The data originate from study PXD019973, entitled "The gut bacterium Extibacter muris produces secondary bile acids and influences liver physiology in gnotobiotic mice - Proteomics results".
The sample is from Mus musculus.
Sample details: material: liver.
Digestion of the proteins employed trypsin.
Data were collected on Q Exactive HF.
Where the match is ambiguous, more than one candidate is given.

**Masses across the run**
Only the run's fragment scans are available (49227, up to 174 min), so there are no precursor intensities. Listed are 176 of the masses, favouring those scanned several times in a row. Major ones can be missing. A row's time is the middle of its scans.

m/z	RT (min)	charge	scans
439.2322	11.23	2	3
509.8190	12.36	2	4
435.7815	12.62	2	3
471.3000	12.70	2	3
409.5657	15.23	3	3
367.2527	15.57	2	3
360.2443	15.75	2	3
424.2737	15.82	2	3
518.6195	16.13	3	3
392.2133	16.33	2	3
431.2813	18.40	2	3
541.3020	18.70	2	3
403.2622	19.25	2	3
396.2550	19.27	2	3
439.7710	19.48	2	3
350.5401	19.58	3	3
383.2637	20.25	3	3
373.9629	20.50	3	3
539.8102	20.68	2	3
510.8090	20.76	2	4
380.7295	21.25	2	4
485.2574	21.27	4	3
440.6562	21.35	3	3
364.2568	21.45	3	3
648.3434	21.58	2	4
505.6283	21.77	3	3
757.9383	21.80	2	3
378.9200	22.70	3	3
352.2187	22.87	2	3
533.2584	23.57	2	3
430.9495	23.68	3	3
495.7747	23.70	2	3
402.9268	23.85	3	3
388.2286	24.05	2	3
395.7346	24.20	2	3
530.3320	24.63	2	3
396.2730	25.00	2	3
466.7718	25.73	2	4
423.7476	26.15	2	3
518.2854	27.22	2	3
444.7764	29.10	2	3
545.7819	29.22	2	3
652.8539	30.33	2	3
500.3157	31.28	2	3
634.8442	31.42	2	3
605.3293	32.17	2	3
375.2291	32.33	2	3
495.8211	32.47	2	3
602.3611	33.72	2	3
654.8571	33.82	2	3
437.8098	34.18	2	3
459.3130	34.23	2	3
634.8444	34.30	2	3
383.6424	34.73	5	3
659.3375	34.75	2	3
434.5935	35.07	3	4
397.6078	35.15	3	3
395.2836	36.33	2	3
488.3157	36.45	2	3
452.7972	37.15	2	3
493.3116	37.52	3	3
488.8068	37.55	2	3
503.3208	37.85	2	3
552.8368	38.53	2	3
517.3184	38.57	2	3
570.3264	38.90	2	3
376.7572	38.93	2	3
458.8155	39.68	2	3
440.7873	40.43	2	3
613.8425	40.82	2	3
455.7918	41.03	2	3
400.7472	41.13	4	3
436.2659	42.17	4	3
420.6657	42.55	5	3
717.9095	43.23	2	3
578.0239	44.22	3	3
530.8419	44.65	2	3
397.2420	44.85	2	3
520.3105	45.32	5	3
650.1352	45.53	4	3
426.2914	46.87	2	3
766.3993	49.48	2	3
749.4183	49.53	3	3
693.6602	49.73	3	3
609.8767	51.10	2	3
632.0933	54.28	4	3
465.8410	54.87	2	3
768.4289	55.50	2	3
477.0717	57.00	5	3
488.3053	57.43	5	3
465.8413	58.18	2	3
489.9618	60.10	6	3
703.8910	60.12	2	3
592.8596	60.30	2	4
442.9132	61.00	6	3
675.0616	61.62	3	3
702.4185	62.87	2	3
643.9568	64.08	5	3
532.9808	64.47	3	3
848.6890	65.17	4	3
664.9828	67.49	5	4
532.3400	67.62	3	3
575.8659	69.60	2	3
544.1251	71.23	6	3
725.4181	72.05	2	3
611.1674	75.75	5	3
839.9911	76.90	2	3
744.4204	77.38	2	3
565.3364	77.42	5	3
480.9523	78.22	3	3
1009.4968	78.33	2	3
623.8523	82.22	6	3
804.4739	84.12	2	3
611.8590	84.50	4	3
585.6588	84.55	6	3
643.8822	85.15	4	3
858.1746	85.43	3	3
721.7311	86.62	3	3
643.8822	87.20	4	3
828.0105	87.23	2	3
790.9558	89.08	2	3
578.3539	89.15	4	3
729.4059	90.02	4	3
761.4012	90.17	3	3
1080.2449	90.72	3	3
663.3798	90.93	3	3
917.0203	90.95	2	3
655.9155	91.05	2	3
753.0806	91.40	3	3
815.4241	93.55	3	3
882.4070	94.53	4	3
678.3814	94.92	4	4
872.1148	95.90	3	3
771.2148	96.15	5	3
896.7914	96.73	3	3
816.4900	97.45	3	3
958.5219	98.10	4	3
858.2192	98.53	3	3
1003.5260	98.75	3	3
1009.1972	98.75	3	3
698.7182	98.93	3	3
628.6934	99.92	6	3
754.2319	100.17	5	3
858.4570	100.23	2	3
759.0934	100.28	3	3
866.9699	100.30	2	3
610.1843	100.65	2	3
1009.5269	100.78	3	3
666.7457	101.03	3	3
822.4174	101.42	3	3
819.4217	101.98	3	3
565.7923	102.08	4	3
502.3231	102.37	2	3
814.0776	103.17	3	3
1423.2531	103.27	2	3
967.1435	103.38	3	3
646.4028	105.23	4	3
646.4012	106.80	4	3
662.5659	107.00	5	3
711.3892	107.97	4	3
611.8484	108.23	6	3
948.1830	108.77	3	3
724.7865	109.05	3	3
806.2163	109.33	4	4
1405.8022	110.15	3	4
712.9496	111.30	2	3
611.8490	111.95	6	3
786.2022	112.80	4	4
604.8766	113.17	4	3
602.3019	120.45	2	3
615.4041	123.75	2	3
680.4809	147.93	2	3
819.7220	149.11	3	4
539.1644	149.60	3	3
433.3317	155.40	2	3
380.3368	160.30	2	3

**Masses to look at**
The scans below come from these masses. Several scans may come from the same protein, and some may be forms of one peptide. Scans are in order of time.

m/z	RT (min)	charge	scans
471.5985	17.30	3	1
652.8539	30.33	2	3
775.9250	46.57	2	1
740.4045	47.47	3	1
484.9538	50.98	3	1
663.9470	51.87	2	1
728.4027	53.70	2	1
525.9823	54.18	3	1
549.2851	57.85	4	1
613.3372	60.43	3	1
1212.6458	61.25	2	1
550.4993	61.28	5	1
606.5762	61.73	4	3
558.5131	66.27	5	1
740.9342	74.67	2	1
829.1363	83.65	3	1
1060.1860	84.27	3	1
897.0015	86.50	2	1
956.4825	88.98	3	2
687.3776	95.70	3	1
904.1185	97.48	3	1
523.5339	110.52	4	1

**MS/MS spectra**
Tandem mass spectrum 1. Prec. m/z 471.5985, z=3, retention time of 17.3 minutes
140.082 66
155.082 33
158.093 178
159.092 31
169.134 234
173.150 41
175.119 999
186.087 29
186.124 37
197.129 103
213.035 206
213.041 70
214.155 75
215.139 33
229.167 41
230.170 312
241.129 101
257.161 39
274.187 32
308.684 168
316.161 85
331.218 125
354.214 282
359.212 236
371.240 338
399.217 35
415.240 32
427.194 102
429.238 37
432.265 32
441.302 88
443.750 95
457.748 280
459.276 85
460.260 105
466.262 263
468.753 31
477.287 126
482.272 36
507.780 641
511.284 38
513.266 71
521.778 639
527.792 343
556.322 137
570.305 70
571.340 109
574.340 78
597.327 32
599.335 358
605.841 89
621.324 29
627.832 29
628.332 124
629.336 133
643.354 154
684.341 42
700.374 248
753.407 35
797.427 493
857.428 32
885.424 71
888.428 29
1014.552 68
Proposed peptide: [TMT6plex]-ETRPGSGQPVR
How sure: 0.99
Other possibilities: none
Explained peaks: [(155.082, "internal PG"), (158.093, "y1-NH3"), (169.134, "internal PV-CO"), (175.119, "y1"), (186.087, "internal GQ"), (186.124, "y3++"), (197.129, "internal PV"), (230.170, "intact tag"), (257.161, "y2-NH3"), (274.187, "y2"), (308.684, "b3++"), (331.218, "a1"), (354.214, "y3-NH3"), (359.212, "b1"), (371.240, "y3"), (399.217, "y8++"), (427.194, "internal PGSGQ"), (429.238, "b6++"), (432.265, "a2"), (457.748, "b7++"), (460.260, "b2"), (468.753, "y9-NH3++"), (482.272, "y4-NH3"), (513.266, "b8-NH3++"), (521.778, "b8++"), (527.792, "y10++"), (556.322, "y5"), (570.305, "b9++"), (599.335, "b3-NH3"), (643.354, "y6"), (700.374, "y7"), (753.407, "b5-NH3"), (797.427, "y8")]

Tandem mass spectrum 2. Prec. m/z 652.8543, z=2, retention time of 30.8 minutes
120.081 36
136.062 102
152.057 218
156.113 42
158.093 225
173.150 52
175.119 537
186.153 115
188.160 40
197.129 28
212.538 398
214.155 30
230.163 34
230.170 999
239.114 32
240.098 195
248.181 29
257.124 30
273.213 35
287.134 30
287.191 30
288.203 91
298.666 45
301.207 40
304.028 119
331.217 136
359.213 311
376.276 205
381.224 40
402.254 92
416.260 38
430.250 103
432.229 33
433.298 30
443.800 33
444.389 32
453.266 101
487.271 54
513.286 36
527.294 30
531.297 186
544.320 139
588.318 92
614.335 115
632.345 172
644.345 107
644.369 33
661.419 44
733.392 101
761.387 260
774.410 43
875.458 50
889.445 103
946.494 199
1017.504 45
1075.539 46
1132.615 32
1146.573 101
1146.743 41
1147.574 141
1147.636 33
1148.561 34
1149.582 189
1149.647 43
Proposed peptide: [TMT6plex]-EATTEQQLR
How sure: 0.99
Other possibilities: none
Explained peaks: [(158.093, "y1-NH3"), (175.119, "y1"), (230.170, "intact tag"), (257.124, "internal QQ"), (288.203, "y2"), (331.217, "a1"), (359.213, "b1"), (402.254, "a2"), (416.260, "y3"), (430.250, "b2"), (513.286, "b3-H2O"), (527.294, "y4-NH3"), (531.297, "b3"), (544.320, "y4"), (614.335, "b4-H2O"), (632.345, "b4"), (644.345, "p-NH3++"), (733.392, "a5"), (761.387, "b5"), (774.410, "y6"), (875.458, "y7"), (889.445, "b6"), (946.494, "y8"), (1017.504, "b7")]

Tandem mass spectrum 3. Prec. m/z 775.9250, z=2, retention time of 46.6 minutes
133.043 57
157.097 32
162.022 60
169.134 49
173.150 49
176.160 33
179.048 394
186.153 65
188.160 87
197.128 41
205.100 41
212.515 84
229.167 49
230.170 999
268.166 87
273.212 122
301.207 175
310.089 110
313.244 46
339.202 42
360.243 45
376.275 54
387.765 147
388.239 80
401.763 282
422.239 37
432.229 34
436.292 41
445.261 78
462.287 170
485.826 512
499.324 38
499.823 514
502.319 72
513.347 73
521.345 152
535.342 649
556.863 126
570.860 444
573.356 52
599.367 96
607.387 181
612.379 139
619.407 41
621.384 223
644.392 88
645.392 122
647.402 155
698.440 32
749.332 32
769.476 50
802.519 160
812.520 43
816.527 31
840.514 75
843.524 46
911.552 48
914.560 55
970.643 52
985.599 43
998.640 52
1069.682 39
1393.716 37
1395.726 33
Proposed peptide: [TMT6plex]-ASGK[TMT6plex]PVAATMC[Carbamidomethyl]
How sure: 0.99
Other possibilities: none
Explained peaks: [(133.043, "Imm-C(cam)"), (169.134, "internal PV-CO"), (179.048, "y1"), (197.128, "internal PV"), (230.170, "intact tag"), (268.166, "internal PVA"), (273.212, "a1"), (301.207, "b1"), (310.089, "y2"), (339.202, "internal PVAA"), (360.243, "a2"), (388.239, "b2"), (445.261, "b3"), (499.823, "b6++"), (502.319, "internal SGK[TMT6plex]"), (535.342, "b7++"), (570.860, "b8++"), (599.367, "internal SGK[TMT6plex]P"), (612.379, "b9-H2O++"), (621.384, "b9++"), (749.332, "y7"), (802.519, "b4"), (970.643, "a6"), (998.640, "b6"), (1069.682, "b7")]

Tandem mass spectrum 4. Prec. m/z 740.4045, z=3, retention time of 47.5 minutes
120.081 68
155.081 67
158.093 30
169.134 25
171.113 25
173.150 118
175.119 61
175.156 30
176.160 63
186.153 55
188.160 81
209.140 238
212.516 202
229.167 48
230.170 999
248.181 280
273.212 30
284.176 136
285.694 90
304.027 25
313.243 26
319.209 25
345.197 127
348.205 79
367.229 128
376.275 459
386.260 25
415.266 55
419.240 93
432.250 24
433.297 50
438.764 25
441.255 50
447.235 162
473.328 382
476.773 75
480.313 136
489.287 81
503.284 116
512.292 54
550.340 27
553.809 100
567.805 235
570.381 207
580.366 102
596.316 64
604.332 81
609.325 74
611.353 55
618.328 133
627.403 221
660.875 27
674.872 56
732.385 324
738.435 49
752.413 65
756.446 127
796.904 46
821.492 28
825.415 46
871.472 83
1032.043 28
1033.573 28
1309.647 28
Proposed peptide: [TMT6plex]-DSK[TMT6plex]SEETLDEGPPK[TMT6plex]
How sure: 0.99
Other possibilities: none
Explained peaks: [(230.170, "intact tag"), (285.694, "y3++"), (345.197, "b1"), (376.275, "y1"), (438.764, "b4++"), (473.328, "y2"), (503.284, "b5++"), (567.805, "b6++"), (570.381, "y3"), (609.325, "b7-H2O++"), (618.328, "b7++"), (627.403, "y4"), (674.872, "b8++"), (732.385, "b9++"), (738.435, "y5-H2O"), (756.446, "y5"), (796.904, "b10++"), (825.415, "b11++"), (871.472, "y6")]

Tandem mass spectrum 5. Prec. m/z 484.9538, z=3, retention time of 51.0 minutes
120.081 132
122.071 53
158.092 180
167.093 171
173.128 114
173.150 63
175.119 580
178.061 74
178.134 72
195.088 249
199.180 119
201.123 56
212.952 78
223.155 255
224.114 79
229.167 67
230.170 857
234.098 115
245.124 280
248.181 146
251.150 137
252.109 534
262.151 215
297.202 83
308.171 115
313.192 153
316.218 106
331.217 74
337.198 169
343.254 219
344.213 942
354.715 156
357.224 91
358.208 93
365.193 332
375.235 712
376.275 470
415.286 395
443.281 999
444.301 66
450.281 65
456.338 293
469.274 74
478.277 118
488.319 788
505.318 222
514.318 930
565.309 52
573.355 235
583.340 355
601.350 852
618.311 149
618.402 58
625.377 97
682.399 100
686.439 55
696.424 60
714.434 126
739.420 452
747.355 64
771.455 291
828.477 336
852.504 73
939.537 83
Proposed peptide: [TMT6plex]-NVASLGGHIISR
How sure: 0.99
Other possibilities: none
Explained peaks: [(158.092, "y1-NH3"), (167.093, "internal GH-CO"), (173.128, "internal SL-CO"), (175.119, "y1"), (195.088, "internal GH"), (201.123, "internal SL"), (223.155, "internal HI-CO"), (230.170, "intact tag"), (245.124, "y2-NH3"), (251.150, "internal HI"), (252.109, "internal GGH"), (262.151, "y2"), (308.171, "internal GHI"), (313.192, "y5++"), (316.218, "a1"), (344.213, "b1"), (357.224, "y3-H2O"), (358.208, "y3-NH3"), (365.193, "internal LGGH"), (375.235, "y3"), (415.286, "a2"), (443.281, "b2"), (488.319, "y4"), (514.318, "b3"), (573.355, "a4"), (583.340, "b4-H2O"), (601.350, "b4"), (625.377, "y5"), (682.399, "y6"), (686.439, "a5"), (696.424, "b5-H2O"), (714.434, "b5"), (739.420, "y7"), (771.455, "b6"), (828.477, "b7"), (852.504, "y8"), (939.537, "y9")]

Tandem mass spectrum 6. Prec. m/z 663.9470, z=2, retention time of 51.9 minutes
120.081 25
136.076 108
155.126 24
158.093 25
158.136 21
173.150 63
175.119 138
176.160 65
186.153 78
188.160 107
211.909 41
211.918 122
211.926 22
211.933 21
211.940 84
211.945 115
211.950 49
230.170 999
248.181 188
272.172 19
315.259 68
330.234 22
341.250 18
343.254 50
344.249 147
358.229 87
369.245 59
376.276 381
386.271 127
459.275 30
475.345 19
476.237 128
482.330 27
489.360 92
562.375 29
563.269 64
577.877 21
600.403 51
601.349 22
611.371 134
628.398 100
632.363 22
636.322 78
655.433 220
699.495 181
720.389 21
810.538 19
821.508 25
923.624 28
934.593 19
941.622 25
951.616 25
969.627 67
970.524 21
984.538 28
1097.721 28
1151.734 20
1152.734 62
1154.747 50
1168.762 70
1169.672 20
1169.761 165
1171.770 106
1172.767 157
Proposed peptide: [TMT6plex]-RLEPIIK[TMT6plex]
How sure: 0.95
Other possibilities: none
Explained peaks: [(230.170, "intact tag"), (376.276, "y1"), (386.271, "b1"), (482.330, "b2-NH3"), (489.360, "y2"), (600.403, "a3"), (611.371, "b3-NH3"), (628.398, "b3"), (655.433, "p-NH3++"), (699.495, "y4"), (821.508, "b5-NH3"), (923.624, "a6"), (934.593, "b6-NH3"), (941.622, "y6"), (951.616, "b6")]

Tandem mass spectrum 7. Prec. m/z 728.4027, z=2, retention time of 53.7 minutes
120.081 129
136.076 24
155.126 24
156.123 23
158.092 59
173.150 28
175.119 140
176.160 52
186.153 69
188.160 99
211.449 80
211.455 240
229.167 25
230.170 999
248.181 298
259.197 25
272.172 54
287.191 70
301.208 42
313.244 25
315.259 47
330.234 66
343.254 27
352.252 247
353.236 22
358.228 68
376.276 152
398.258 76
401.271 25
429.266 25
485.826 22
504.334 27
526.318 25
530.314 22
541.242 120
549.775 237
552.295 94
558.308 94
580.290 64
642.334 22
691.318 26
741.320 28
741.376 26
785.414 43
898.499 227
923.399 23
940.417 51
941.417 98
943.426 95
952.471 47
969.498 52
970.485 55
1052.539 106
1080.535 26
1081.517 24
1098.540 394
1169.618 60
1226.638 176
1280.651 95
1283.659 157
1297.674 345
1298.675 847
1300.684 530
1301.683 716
Proposed peptide: unknown

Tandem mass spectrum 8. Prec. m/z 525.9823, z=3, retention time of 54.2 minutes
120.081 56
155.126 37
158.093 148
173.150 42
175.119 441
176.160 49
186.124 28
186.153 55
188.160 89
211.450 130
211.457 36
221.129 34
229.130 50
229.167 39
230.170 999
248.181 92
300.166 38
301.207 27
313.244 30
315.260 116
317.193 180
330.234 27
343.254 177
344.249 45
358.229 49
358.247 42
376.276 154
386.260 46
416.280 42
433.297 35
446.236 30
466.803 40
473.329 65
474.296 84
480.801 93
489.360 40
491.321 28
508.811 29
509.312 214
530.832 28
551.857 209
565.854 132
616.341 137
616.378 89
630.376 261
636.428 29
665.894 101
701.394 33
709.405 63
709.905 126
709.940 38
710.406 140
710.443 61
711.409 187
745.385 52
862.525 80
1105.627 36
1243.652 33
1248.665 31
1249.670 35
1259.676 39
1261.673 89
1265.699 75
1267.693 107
Proposed peptide: [TMT6plex]-LMK[TMT6plex]EGLEAAR
How sure: 0.99
Other possibilities: none
Explained peaks: [(158.093, "y1-NH3"), (175.119, "y1"), (229.130, "y2-NH3"), (230.170, "intact tag"), (300.166, "y3-NH3"), (315.260, "a1"), (317.193, "y3"), (343.254, "b1"), (416.280, "b3++"), (446.236, "y4"), (474.296, "b2"), (480.801, "b4++"), (509.312, "b5++"), (565.854, "b6++"), (616.341, "y6"), (630.376, "b7++"), (665.894, "b8++"), (745.385, "y7")]

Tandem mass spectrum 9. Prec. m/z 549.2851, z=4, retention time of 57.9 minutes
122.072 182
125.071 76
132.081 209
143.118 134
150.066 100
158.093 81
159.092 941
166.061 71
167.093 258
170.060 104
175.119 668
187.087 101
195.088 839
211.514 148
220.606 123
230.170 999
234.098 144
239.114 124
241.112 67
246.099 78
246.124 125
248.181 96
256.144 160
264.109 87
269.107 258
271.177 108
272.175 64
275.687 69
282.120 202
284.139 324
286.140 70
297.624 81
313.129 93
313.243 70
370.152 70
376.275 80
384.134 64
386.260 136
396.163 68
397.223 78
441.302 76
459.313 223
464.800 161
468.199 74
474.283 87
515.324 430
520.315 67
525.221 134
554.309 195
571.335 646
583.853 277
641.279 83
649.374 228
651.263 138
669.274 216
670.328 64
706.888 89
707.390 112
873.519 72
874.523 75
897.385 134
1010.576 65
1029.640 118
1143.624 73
Proposed peptide: HGSWGSGLDMHTK[TMT6plex]PWIR
How sure: 0.99
Other possibilities: none
Explained peaks: [(158.093, "y1-NH3"), (159.092, "Imm-W"), (167.093, "a2"), (175.119, "y1"), (195.088, "b2"), (230.170, "intact tag"), (239.114, "internal HT"), (241.112, "internal MH-CO"), (256.144, "internal PW-CO"), (264.109, "b3-H2O"), (269.107, "internal MH"), (271.177, "y2-NH3"), (282.120, "b3"), (284.139, "internal PW"), (286.140, "internal GLD"), (297.624, "b6-H2O++"), (370.152, "internal MHT"), (384.134, "internal DMH"), (397.223, "internal PWI"), (441.302, "internal TK[TMT6plex]-H2O"), (459.313, "internal TK[TMT6plex]"), (464.800, "y5++"), (468.199, "b4"), (474.283, "y3"), (515.324, "y6++"), (525.221, "b5"), (554.309, "y4-NH3"), (571.335, "y4"), (583.853, "y7++"), (641.279, "a7"), (649.374, "y8++"), (651.263, "b7-H2O"), (669.274, "b7"), (706.888, "y9++"), (707.390, "y9++ M+1"), (897.385, "b9"), (1029.640, "y6")]

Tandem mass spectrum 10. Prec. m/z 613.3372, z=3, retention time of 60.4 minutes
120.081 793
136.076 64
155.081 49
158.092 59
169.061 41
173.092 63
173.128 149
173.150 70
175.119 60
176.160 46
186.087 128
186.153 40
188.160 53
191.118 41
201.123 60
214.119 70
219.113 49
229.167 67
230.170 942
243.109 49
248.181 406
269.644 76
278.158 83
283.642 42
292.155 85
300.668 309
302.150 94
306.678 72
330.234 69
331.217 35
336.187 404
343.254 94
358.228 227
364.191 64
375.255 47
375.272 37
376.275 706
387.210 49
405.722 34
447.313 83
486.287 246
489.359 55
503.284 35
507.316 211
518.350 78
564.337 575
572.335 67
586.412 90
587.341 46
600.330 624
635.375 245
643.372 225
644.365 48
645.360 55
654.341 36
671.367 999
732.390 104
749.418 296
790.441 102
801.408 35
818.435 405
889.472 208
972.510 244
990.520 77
Proposed peptide: [TMT6plex]-QQNAFATVNAGMK[TMT6plex]
How sure: 0.99
Other possibilities: none
Explained peaks: [(120.081, "Imm-F"), (155.081, "internal AT-H2O"), (158.092, "internal NA-CO"), (173.092, "internal AT"), (173.128, "internal TV-CO"), (186.087, "internal NA"), (191.118, "internal AF-CO"), (201.123, "internal TV"), (214.119, "internal VN"), (219.113, "internal AF"), (230.170, "intact tag"), (243.109, "internal QN"), (330.234, "a1"), (358.228, "b1"), (376.275, "y1"), (486.287, "b2"), (507.316, "y2"), (564.337, "y3"), (572.335, "a3"), (600.330, "b3"), (635.375, "y4"), (643.372, "a4"), (654.341, "b4-NH3"), (671.367, "b4"), (732.390, "y5-NH3"), (749.418, "y5"), (790.441, "a5"), (801.408, "b5-NH3"), (818.435, "b5"), (889.472, "b6"), (972.510, "b7-H2O"), (990.520, "b7")]

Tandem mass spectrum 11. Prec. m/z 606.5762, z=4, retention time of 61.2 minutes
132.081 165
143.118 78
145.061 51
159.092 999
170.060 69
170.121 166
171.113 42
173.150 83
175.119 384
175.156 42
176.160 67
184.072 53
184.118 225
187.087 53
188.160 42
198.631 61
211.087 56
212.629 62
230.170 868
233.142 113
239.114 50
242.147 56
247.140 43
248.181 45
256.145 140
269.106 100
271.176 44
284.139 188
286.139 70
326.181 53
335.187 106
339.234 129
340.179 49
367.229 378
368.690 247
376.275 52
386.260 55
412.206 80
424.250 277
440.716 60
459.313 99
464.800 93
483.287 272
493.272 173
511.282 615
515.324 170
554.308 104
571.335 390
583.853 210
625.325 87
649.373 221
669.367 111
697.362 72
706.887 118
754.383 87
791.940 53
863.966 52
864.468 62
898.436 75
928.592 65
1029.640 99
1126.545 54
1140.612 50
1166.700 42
Against scan 9, the neutral mass is about 229.16 Da heavier. Shared peaks include that scan's y1, y4, y5++, y6, y6++, y7++, y8++ and y9++. Shifted by that mass: scan 9's b2 to 424.250, b3 to 511.282, b4 to 697.362, b5 to 754.383, b7 to 898.436.
Proposed peptide: [TMT6plex]-HGSWGSGLDMHTK[TMT6plex]PWIR
How sure: 0.99
Other possibilities: none
Explained peaks: [(143.118, "internal GL-CO"), (145.061, "internal GS"), (159.092, "Imm-W"), (171.113, "internal GL"), (175.119, "y1"), (184.118, "b1++"), (212.629, "b2++"), (230.170, "intact tag"), (239.114, "internal HT"), (247.140, "b3-H2O++"), (256.145, "b3++"), (269.106, "internal MH"), (271.176, "y2-NH3"), (284.139, "internal PW"), (286.139, "internal GLD"), (339.234, "a1"), (340.179, "b4-H2O++"), (367.229, "b1"), (368.690, "b5-H2O++"), (412.206, "b6-H2O++"), (424.250, "b2"), (440.716, "b7-H2O++"), (459.313, "internal TK[TMT6plex]"), (464.800, "y5++"), (483.287, "a3"), (493.272, "b3-H2O"), (511.282, "b3"), (515.324, "y6++"), (554.308, "y4-NH3"), (571.335, "y4"), (583.853, "y7++"), (649.373, "y8++"), (669.367, "a4"), (697.362, "b4"), (706.887, "y9++"), (754.383, "b5"), (791.940, "y11++"), (863.966, "y13++"), (864.468, "y13++ M+1"), (898.436, "b7"), (928.592, "y5"), (1029.640, "y6"), (1126.545, "b9"), (1166.700, "y7")]

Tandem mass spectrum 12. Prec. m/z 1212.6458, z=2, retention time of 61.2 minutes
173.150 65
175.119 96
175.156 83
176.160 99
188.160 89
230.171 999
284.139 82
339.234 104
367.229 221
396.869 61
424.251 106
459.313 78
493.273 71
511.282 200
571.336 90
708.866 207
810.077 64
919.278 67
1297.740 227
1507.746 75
Proposed peptide: [TMT6plex]-HGSWGSGLDMHTK[TMT6plex]PWIR isolated at M+1
How sure: 0.90
Other possibilities: none
Explained peaks: [(175.119, "y1"), (230.171, "intact tag"), (339.234, "a1"), (367.229, "b1"), (424.251, "b2"), (493.273, "b3-H2O"), (511.282, "b3"), (571.336, "y4"), (1297.740, "y8")]

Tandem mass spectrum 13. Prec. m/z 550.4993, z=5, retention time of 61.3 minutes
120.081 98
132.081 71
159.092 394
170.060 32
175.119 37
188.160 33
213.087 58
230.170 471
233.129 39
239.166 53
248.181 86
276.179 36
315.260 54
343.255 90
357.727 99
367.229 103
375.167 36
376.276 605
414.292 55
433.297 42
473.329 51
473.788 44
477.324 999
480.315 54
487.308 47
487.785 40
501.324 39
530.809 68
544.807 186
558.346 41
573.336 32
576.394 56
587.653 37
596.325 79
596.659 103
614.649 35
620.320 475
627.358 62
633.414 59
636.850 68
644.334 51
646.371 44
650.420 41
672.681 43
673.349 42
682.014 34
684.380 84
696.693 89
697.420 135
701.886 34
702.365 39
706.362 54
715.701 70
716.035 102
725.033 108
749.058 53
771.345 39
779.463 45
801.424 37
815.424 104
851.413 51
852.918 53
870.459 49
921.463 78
Proposed peptide: [TMT6plex]-IASGRPYNPSMSRPDAWGVTK[TMT6plex]
How sure: 0.99
Other possibilities: none
Explained peaks: [(159.092, "Imm-W"), (213.087, "internal PD"), (230.170, "intact tag"), (239.166, "y2++"), (315.260, "a1"), (343.255, "b1"), (357.727, "b5++"), (375.167, "internal PYN"), (376.276, "y1"), (414.292, "b2"), (473.329, "a3"), (477.324, "y2"), (487.785, "b7++"), (501.324, "b3"), (544.807, "b8++"), (558.346, "b4"), (576.394, "y3"), (620.320, "b15+++"), (633.414, "y4"), (636.850, "b10++"), (697.420, "b5-NH3"), (702.365, "b11++"), (725.033, "b18+++"), (815.424, "b13-NH3++"), (921.463, "b15-NH3++")]

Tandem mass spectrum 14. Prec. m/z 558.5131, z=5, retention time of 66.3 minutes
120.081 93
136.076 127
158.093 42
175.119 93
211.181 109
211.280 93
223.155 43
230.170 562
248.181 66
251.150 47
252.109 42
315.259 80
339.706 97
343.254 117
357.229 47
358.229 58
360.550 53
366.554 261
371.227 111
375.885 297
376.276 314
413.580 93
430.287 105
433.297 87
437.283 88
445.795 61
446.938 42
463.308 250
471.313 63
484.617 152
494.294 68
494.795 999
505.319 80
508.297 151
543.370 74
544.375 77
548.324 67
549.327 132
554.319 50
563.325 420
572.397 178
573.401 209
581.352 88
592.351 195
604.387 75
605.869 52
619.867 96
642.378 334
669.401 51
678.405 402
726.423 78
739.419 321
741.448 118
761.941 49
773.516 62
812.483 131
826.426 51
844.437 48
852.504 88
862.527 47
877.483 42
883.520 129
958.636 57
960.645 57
Proposed peptide: [TMT6plex]-TANK[TMT6plex]DHLVNAYNHLFESK[TMT6plex]
How sure: 0.99
Other possibilities: none
Explained peaks: [(120.081, "Imm-F"), (136.076, "Imm-Y"), (223.155, "y2-H2O++"), (230.170, "intact tag"), (251.150, "internal HL"), (252.109, "internal NH"), (375.885, "b6+++"), (376.276, "y1"), (413.580, "b7+++"), (437.283, "b4++"), (463.308, "y2"), (484.617, "b9+++"), (494.795, "b5++"), (508.297, "b10+++"), (554.319, "b6-H2O++"), (563.325, "b6++"), (592.351, "y3"), (619.867, "b7++"), (669.401, "b8++"), (726.423, "b9++"), (739.419, "y4"), (761.941, "b10++"), (852.504, "y5")]

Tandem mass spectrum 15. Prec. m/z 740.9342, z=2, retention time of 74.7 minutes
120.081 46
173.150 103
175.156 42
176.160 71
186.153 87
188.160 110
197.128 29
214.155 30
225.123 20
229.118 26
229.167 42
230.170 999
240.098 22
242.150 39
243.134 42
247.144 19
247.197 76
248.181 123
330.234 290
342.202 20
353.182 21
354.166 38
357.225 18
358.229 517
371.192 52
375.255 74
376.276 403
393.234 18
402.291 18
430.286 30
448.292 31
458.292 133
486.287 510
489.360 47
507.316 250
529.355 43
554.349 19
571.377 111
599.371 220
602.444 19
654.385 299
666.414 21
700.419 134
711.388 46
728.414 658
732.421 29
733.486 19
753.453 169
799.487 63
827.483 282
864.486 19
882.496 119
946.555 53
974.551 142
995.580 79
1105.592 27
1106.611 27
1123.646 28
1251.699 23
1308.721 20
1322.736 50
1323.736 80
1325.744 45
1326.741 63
Proposed peptide: [TMT6plex]-QQLEVFMK[TMT6plex]
How sure: 0.99
Other possibilities: none
Explained peaks: [(120.081, "Imm-F"), (214.155, "internal QL-CO"), (225.123, "internal LE-H2O"), (229.118, "internal EV"), (230.170, "intact tag"), (242.150, "internal QL"), (243.134, "internal LE"), (247.144, "internal VF"), (330.234, "a1"), (342.202, "internal LEV"), (353.182, "internal QLE-H2O"), (358.229, "b1"), (371.192, "internal QLE"), (376.276, "y1"), (458.292, "a2"), (486.287, "b2"), (507.316, "y2"), (571.377, "a3"), (599.371, "b3"), (654.385, "y3"), (700.419, "a4"), (711.388, "b4-NH3"), (728.414, "b4"), (732.421, "p-NH3++"), (753.453, "y4"), (799.487, "a5"), (827.483, "b5"), (864.486, "y5-H2O"), (882.496, "y5"), (946.555, "a6"), (974.551, "b6"), (995.580, "y6"), (1105.592, "b7"), (1106.611, "y7-NH3"), (1123.646, "y7")]

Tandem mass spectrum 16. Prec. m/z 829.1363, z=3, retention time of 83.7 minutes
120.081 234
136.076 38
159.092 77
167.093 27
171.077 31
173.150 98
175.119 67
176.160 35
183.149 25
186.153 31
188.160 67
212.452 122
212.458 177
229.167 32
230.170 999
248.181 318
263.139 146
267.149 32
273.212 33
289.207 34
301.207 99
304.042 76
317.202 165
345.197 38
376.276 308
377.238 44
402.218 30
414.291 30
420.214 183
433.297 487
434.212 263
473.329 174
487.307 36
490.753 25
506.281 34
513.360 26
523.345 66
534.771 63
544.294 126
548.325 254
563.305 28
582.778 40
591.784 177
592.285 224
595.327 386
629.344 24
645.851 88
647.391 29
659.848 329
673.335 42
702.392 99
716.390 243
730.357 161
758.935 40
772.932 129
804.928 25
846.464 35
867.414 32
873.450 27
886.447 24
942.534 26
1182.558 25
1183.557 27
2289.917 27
Proposed peptide: [TMT6plex]-SPSK[TMT6plex]ESDELIFFVN[Deamidated]GK[TMT6plex]
How sure: 0.90
Other possibilities: none
Explained peaks: [(120.081, "Imm-F"), (230.170, "intact tag"), (289.207, "a1"), (317.202, "b1"), (376.276, "y1"), (433.297, "y2"), (548.325, "y3"), (595.327, "b7++"), (647.391, "y4"), (659.848, "b8++"), (716.390, "b9++"), (772.932, "b10++"), (846.464, "b11++"), (873.450, "internal PSK[TMT6plex]ESD")]

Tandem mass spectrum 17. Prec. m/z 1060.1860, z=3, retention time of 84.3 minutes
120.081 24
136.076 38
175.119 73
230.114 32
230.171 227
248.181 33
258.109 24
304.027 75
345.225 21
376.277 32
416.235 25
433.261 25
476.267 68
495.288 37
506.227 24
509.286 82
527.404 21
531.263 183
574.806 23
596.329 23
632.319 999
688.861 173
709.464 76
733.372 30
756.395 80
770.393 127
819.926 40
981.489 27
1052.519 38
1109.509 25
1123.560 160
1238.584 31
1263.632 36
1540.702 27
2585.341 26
Proposed peptide: [TMT6plex]-GEDK[TMT6plex]EMDIYVSSQDAAFTQEMVAR
How sure: 0.99
Other possibilities: none
Explained peaks: [(120.081, "Imm-F"), (136.076, "Imm-Y"), (175.119, "y1"), (230.114, "internal TQ"), (230.171, "intact tag"), (258.109, "internal QE"), (345.225, "y3"), (416.235, "b2"), (476.267, "y4"), (506.227, "internal FTQE"), (509.286, "b5++"), (531.263, "b3"), (574.806, "b6++"), (632.319, "b7++"), (688.861, "b8++"), (733.372, "y6"), (770.393, "b9++"), (819.926, "b10++"), (981.489, "y8"), (1052.519, "y9"), (1123.560, "y10"), (1238.584, "y11"), (1263.632, "b7"), (1540.702, "y14")]

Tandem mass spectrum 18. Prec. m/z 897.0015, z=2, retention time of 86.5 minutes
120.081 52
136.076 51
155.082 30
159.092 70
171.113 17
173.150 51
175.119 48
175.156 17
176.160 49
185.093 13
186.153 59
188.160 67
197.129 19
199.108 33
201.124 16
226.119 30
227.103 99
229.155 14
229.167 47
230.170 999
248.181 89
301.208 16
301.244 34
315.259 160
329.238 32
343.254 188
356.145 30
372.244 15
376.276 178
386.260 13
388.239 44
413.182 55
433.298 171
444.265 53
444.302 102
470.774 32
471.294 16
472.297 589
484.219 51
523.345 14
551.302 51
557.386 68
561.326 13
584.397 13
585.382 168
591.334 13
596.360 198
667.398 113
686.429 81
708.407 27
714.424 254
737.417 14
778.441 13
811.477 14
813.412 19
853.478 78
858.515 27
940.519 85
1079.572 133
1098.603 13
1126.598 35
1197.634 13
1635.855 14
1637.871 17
Proposed peptide: [TMT6plex]-LEIEPEWAYGK[TMT6plex]
How sure: 0.99
Other possibilities: none
Explained peaks: [(136.076, "Imm-Y"), (159.092, "Imm-W"), (199.108, "internal EP-CO"), (227.103, "internal EP"), (230.170, "intact tag"), (315.259, "a1"), (343.254, "b1"), (356.145, "internal EPE"), (376.276, "y1"), (413.182, "internal PEW"), (433.298, "y2"), (444.302, "a2"), (472.297, "b2"), (484.219, "internal PEWA"), (557.386, "a3"), (585.382, "b3"), (596.360, "y3"), (667.398, "y4"), (686.429, "a4"), (714.424, "b4"), (811.477, "b5"), (853.478, "y5"), (940.519, "b6"), (1079.572, "y7"), (1098.603, "a7"), (1126.598, "b7"), (1197.634, "b8")]

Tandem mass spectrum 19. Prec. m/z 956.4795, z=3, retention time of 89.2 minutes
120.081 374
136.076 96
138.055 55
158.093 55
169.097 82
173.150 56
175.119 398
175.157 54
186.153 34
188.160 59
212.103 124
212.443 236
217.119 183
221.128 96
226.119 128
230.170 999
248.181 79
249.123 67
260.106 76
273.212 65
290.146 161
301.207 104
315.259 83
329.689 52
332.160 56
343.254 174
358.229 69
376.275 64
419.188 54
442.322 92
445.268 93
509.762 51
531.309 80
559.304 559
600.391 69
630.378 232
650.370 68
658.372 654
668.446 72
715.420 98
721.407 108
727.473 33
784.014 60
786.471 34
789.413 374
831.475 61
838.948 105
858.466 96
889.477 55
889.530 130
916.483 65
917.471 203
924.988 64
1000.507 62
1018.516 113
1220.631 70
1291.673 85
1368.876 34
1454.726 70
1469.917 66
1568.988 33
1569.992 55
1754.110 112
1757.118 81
Proposed peptide: [TMT6plex]-AGSNVMQTFTFYASEDK[TMT6plex]LEN[Deamidated]R
How sure: 0.99
Other possibilities: none
Explained peaks: [(120.081, "Imm-F"), (136.076, "Imm-Y"), (158.093, "y1-NH3"), (175.119, "y1"), (221.128, "internal TF-CO"), (230.170, "intact tag"), (249.123, "internal TF"), (260.106, "internal MQ"), (273.212, "a1"), (290.146, "y2"), (301.207, "b1"), (358.229, "b2"), (419.188, "y3"), (531.309, "a4"), (559.304, "b4"), (600.391, "internal K[TMT6plex]LE"), (630.378, "a5"), (658.372, "b5"), (715.420, "internal EDK[TMT6plex]L"), (789.413, "b6"), (889.477, "a7"), (889.530, "y5"), (917.471, "b7"), (1000.507, "b8-H2O"), (1018.516, "b8"), (1220.631, "y8"), (1291.673, "y9"), (1454.726, "y10")]

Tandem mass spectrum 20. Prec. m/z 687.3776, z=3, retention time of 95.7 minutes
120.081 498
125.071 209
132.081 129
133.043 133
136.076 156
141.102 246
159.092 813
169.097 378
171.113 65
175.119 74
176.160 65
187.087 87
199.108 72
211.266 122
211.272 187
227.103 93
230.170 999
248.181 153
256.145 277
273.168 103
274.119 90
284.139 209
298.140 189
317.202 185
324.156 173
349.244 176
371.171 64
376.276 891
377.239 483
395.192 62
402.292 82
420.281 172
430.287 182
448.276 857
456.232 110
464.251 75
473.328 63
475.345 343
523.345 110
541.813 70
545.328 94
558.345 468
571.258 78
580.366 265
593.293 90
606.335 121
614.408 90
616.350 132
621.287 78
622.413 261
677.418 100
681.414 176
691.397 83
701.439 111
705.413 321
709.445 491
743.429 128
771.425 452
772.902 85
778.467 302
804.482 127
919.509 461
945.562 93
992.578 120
Proposed peptide: [TMT6plex]-FAPPEPAEPWSFVK[TMT6plex]
How sure: 0.99
Other possibilities: none
Explained peaks: [(120.081, "Imm-F"), (159.092, "Imm-W"), (230.170, "intact tag"), (298.140, "internal EPA"), (324.156, "internal PPE"), (349.244, "a1"), (371.171, "internal PWS"), (376.276, "y1"), (377.239, "b1"), (395.192, "internal APPE"), (420.281, "a2"), (448.276, "b2"), (475.345, "y2"), (545.328, "b3"), (621.287, "internal PPEPAE"), (622.413, "y3"), (709.445, "y4"), (743.429, "a5"), (771.425, "b5"), (992.578, "y6")]

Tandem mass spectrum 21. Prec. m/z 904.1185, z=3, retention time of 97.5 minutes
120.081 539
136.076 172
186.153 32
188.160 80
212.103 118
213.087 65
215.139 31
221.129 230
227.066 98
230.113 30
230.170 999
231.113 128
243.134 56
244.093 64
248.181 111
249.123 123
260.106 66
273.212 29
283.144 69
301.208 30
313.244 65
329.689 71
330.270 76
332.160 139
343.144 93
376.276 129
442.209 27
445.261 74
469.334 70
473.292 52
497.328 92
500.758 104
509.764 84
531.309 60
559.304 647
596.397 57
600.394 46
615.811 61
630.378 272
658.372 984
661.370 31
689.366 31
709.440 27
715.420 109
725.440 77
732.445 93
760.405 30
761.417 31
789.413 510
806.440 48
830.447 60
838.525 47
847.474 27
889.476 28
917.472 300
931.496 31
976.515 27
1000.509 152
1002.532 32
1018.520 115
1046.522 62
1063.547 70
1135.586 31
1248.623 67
Compared with scan 19, this peptide measures about 157.08 Da lighter. Shared peaks include that scan's b1, b4, b5, b6, b7 and b8. Moved by the same mass: scan 19's y5 to 732.445 (y4 here), y8 to 1063.547 (y7 here).
Proposed peptide: [TMT6plex]-AGSNVMQTFTFYASEDK[TMT6plex]LEN
How sure: 0.99
Other possibilities: none
Explained peaks: [(120.081, "Imm-F"), (136.076, "Imm-Y"), (212.103, "internal QT-H2O"), (215.139, "internal LE-CO"), (221.129, "internal TF-CO"), (230.113, "internal QT"), (230.170, "intact tag"), (231.113, "internal TF-H2O"), (243.134, "internal LE"), (244.093, "y2-H2O"), (249.123, "internal TF"), (260.106, "internal MQ"), (273.212, "a1"), (301.208, "b1"), (445.261, "b3"), (473.292, "internal DK[TMT6plex]"), (531.309, "a4"), (559.304, "b4"), (600.394, "internal K[TMT6plex]LE"), (630.378, "a5"), (658.372, "b5"), (689.366, "internal SEDK[TMT6plex]"), (715.420, "y4-NH3"), (732.445, "y4"), (761.417, "a6"), (789.413, "b6"), (830.447, "y5-NH3"), (847.474, "y5"), (889.476, "a7"), (917.472, "b7"), (976.515, "y6"), (1000.509, "b8-H2O"), (1018.520, "b8"), (1046.522, "y7-NH3"), (1063.547, "y7"), (1248.623, "b10-H2O")]

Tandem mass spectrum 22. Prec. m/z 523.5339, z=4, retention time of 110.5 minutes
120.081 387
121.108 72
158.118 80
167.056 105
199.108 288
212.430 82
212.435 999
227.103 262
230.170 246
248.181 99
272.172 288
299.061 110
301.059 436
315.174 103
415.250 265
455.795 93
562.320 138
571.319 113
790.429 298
Proposed peptide: [TMT6plex]-QGFIDLPEFPFGLEPR
How sure: 0.90
Other possibilities: none
Explained peaks: [(120.081, "Imm-F"), (230.170, "intact tag"), (272.172, "y2"), (415.250, "b2"), (562.320, "b3"), (571.319, "y5"), (790.429, "b5")]

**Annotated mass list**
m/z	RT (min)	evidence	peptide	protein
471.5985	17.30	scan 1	[TMT6plex]-ETRPGSGQPVR	Abhd14b
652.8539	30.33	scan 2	[TMT6plex]-EATTEQQLR	Bhmt
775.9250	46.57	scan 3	[TMT6plex]-ASGK[TMT6plex]PVAATMC[Carbamidomethyl]	Bhmt
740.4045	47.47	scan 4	[TMT6plex]-DSK[TMT6plex]SEETLDEGPPK[TMT6plex]	Fkbp3
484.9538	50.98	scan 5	[TMT6plex]-NVASLGGHIISR	Aox3
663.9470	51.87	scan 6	[TMT6plex]-RLEPIIK[TMT6plex]	Aox3
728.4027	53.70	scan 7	unknown	-
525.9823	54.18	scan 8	[TMT6plex]-LMK[TMT6plex]EGLEAAR	Bhmt
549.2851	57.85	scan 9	HGSWGSGLDMHTK[TMT6plex]PWIR	Bhmt
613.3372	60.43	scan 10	[TMT6plex]-QQNAFATVNAGMK[TMT6plex]	Aox3
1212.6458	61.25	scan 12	[TMT6plex]-HGSWGSGLDMHTK[TMT6plex]PWIR isolated at M+1	Bhmt
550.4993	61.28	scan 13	[TMT6plex]-IASGRPYNPSMSRPDAWGVTK[TMT6plex]	Bhmt
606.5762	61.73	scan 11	[TMT6plex]-HGSWGSGLDMHTK[TMT6plex]PWIR	Bhmt
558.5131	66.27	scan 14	[TMT6plex]-TANK[TMT6plex]DHLVNAYNHLFESK[TMT6plex]	Fkbp3
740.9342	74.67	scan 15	[TMT6plex]-QQLEVFMK[TMT6plex]	Bhmt
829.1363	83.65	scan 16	[TMT6plex]-SPSK[TMT6plex]ESDELIFFVN[Deamidated]GK[TMT6plex]	Aox3
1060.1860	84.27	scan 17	[TMT6plex]-GEDK[TMT6plex]EMDIYVSSQDAAFTQEMVAR	Aox3
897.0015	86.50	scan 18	[TMT6plex]-LEIEPEWAYGK[TMT6plex]	Fkbp3
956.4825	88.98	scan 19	[TMT6plex]-AGSNVMQTFTFYASEDK[TMT6plex]LEN[Deamidated]R	Bhmt
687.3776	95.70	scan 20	[TMT6plex]-FAPPEPAEPWSFVK[TMT6plex]	Ces1
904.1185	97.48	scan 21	[TMT6plex]-AGSNVMQTFTFYASEDK[TMT6plex]LEN	Bhmt
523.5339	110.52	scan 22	[TMT6plex]-QGFIDLPEFPFGLEPR	Bhmt

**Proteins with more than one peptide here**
- Scans 2, 3, 8, 9, 11, 12, 13, 15, 19, 21 and 22: 9 peptides of Betaine--homocysteine S-methyltransferase 1 (Bhmt, O35490). These scans cover residues 66-86, 143-150, 176-186, 230-239, 259-274, 328-344, 357-377 and 387-395 of its 407 residues.
- Scans 4, 14 and 18: 3 peptides of Peptidyl-prolyl cis-trans isomerase FKBP3 (Fkbp3, Q62446). These scans cover residues 53-70, 97-110 and 190-200 of its 224 residues.
- Scans 5, 6, 10, 16 and 17: 5 peptides of Aldehyde oxidase 3 (Aox3, G3X982). These scans cover residues 2-17, 351-362, 434-446, 760-783 and 1105-1111 of its 1335 residues.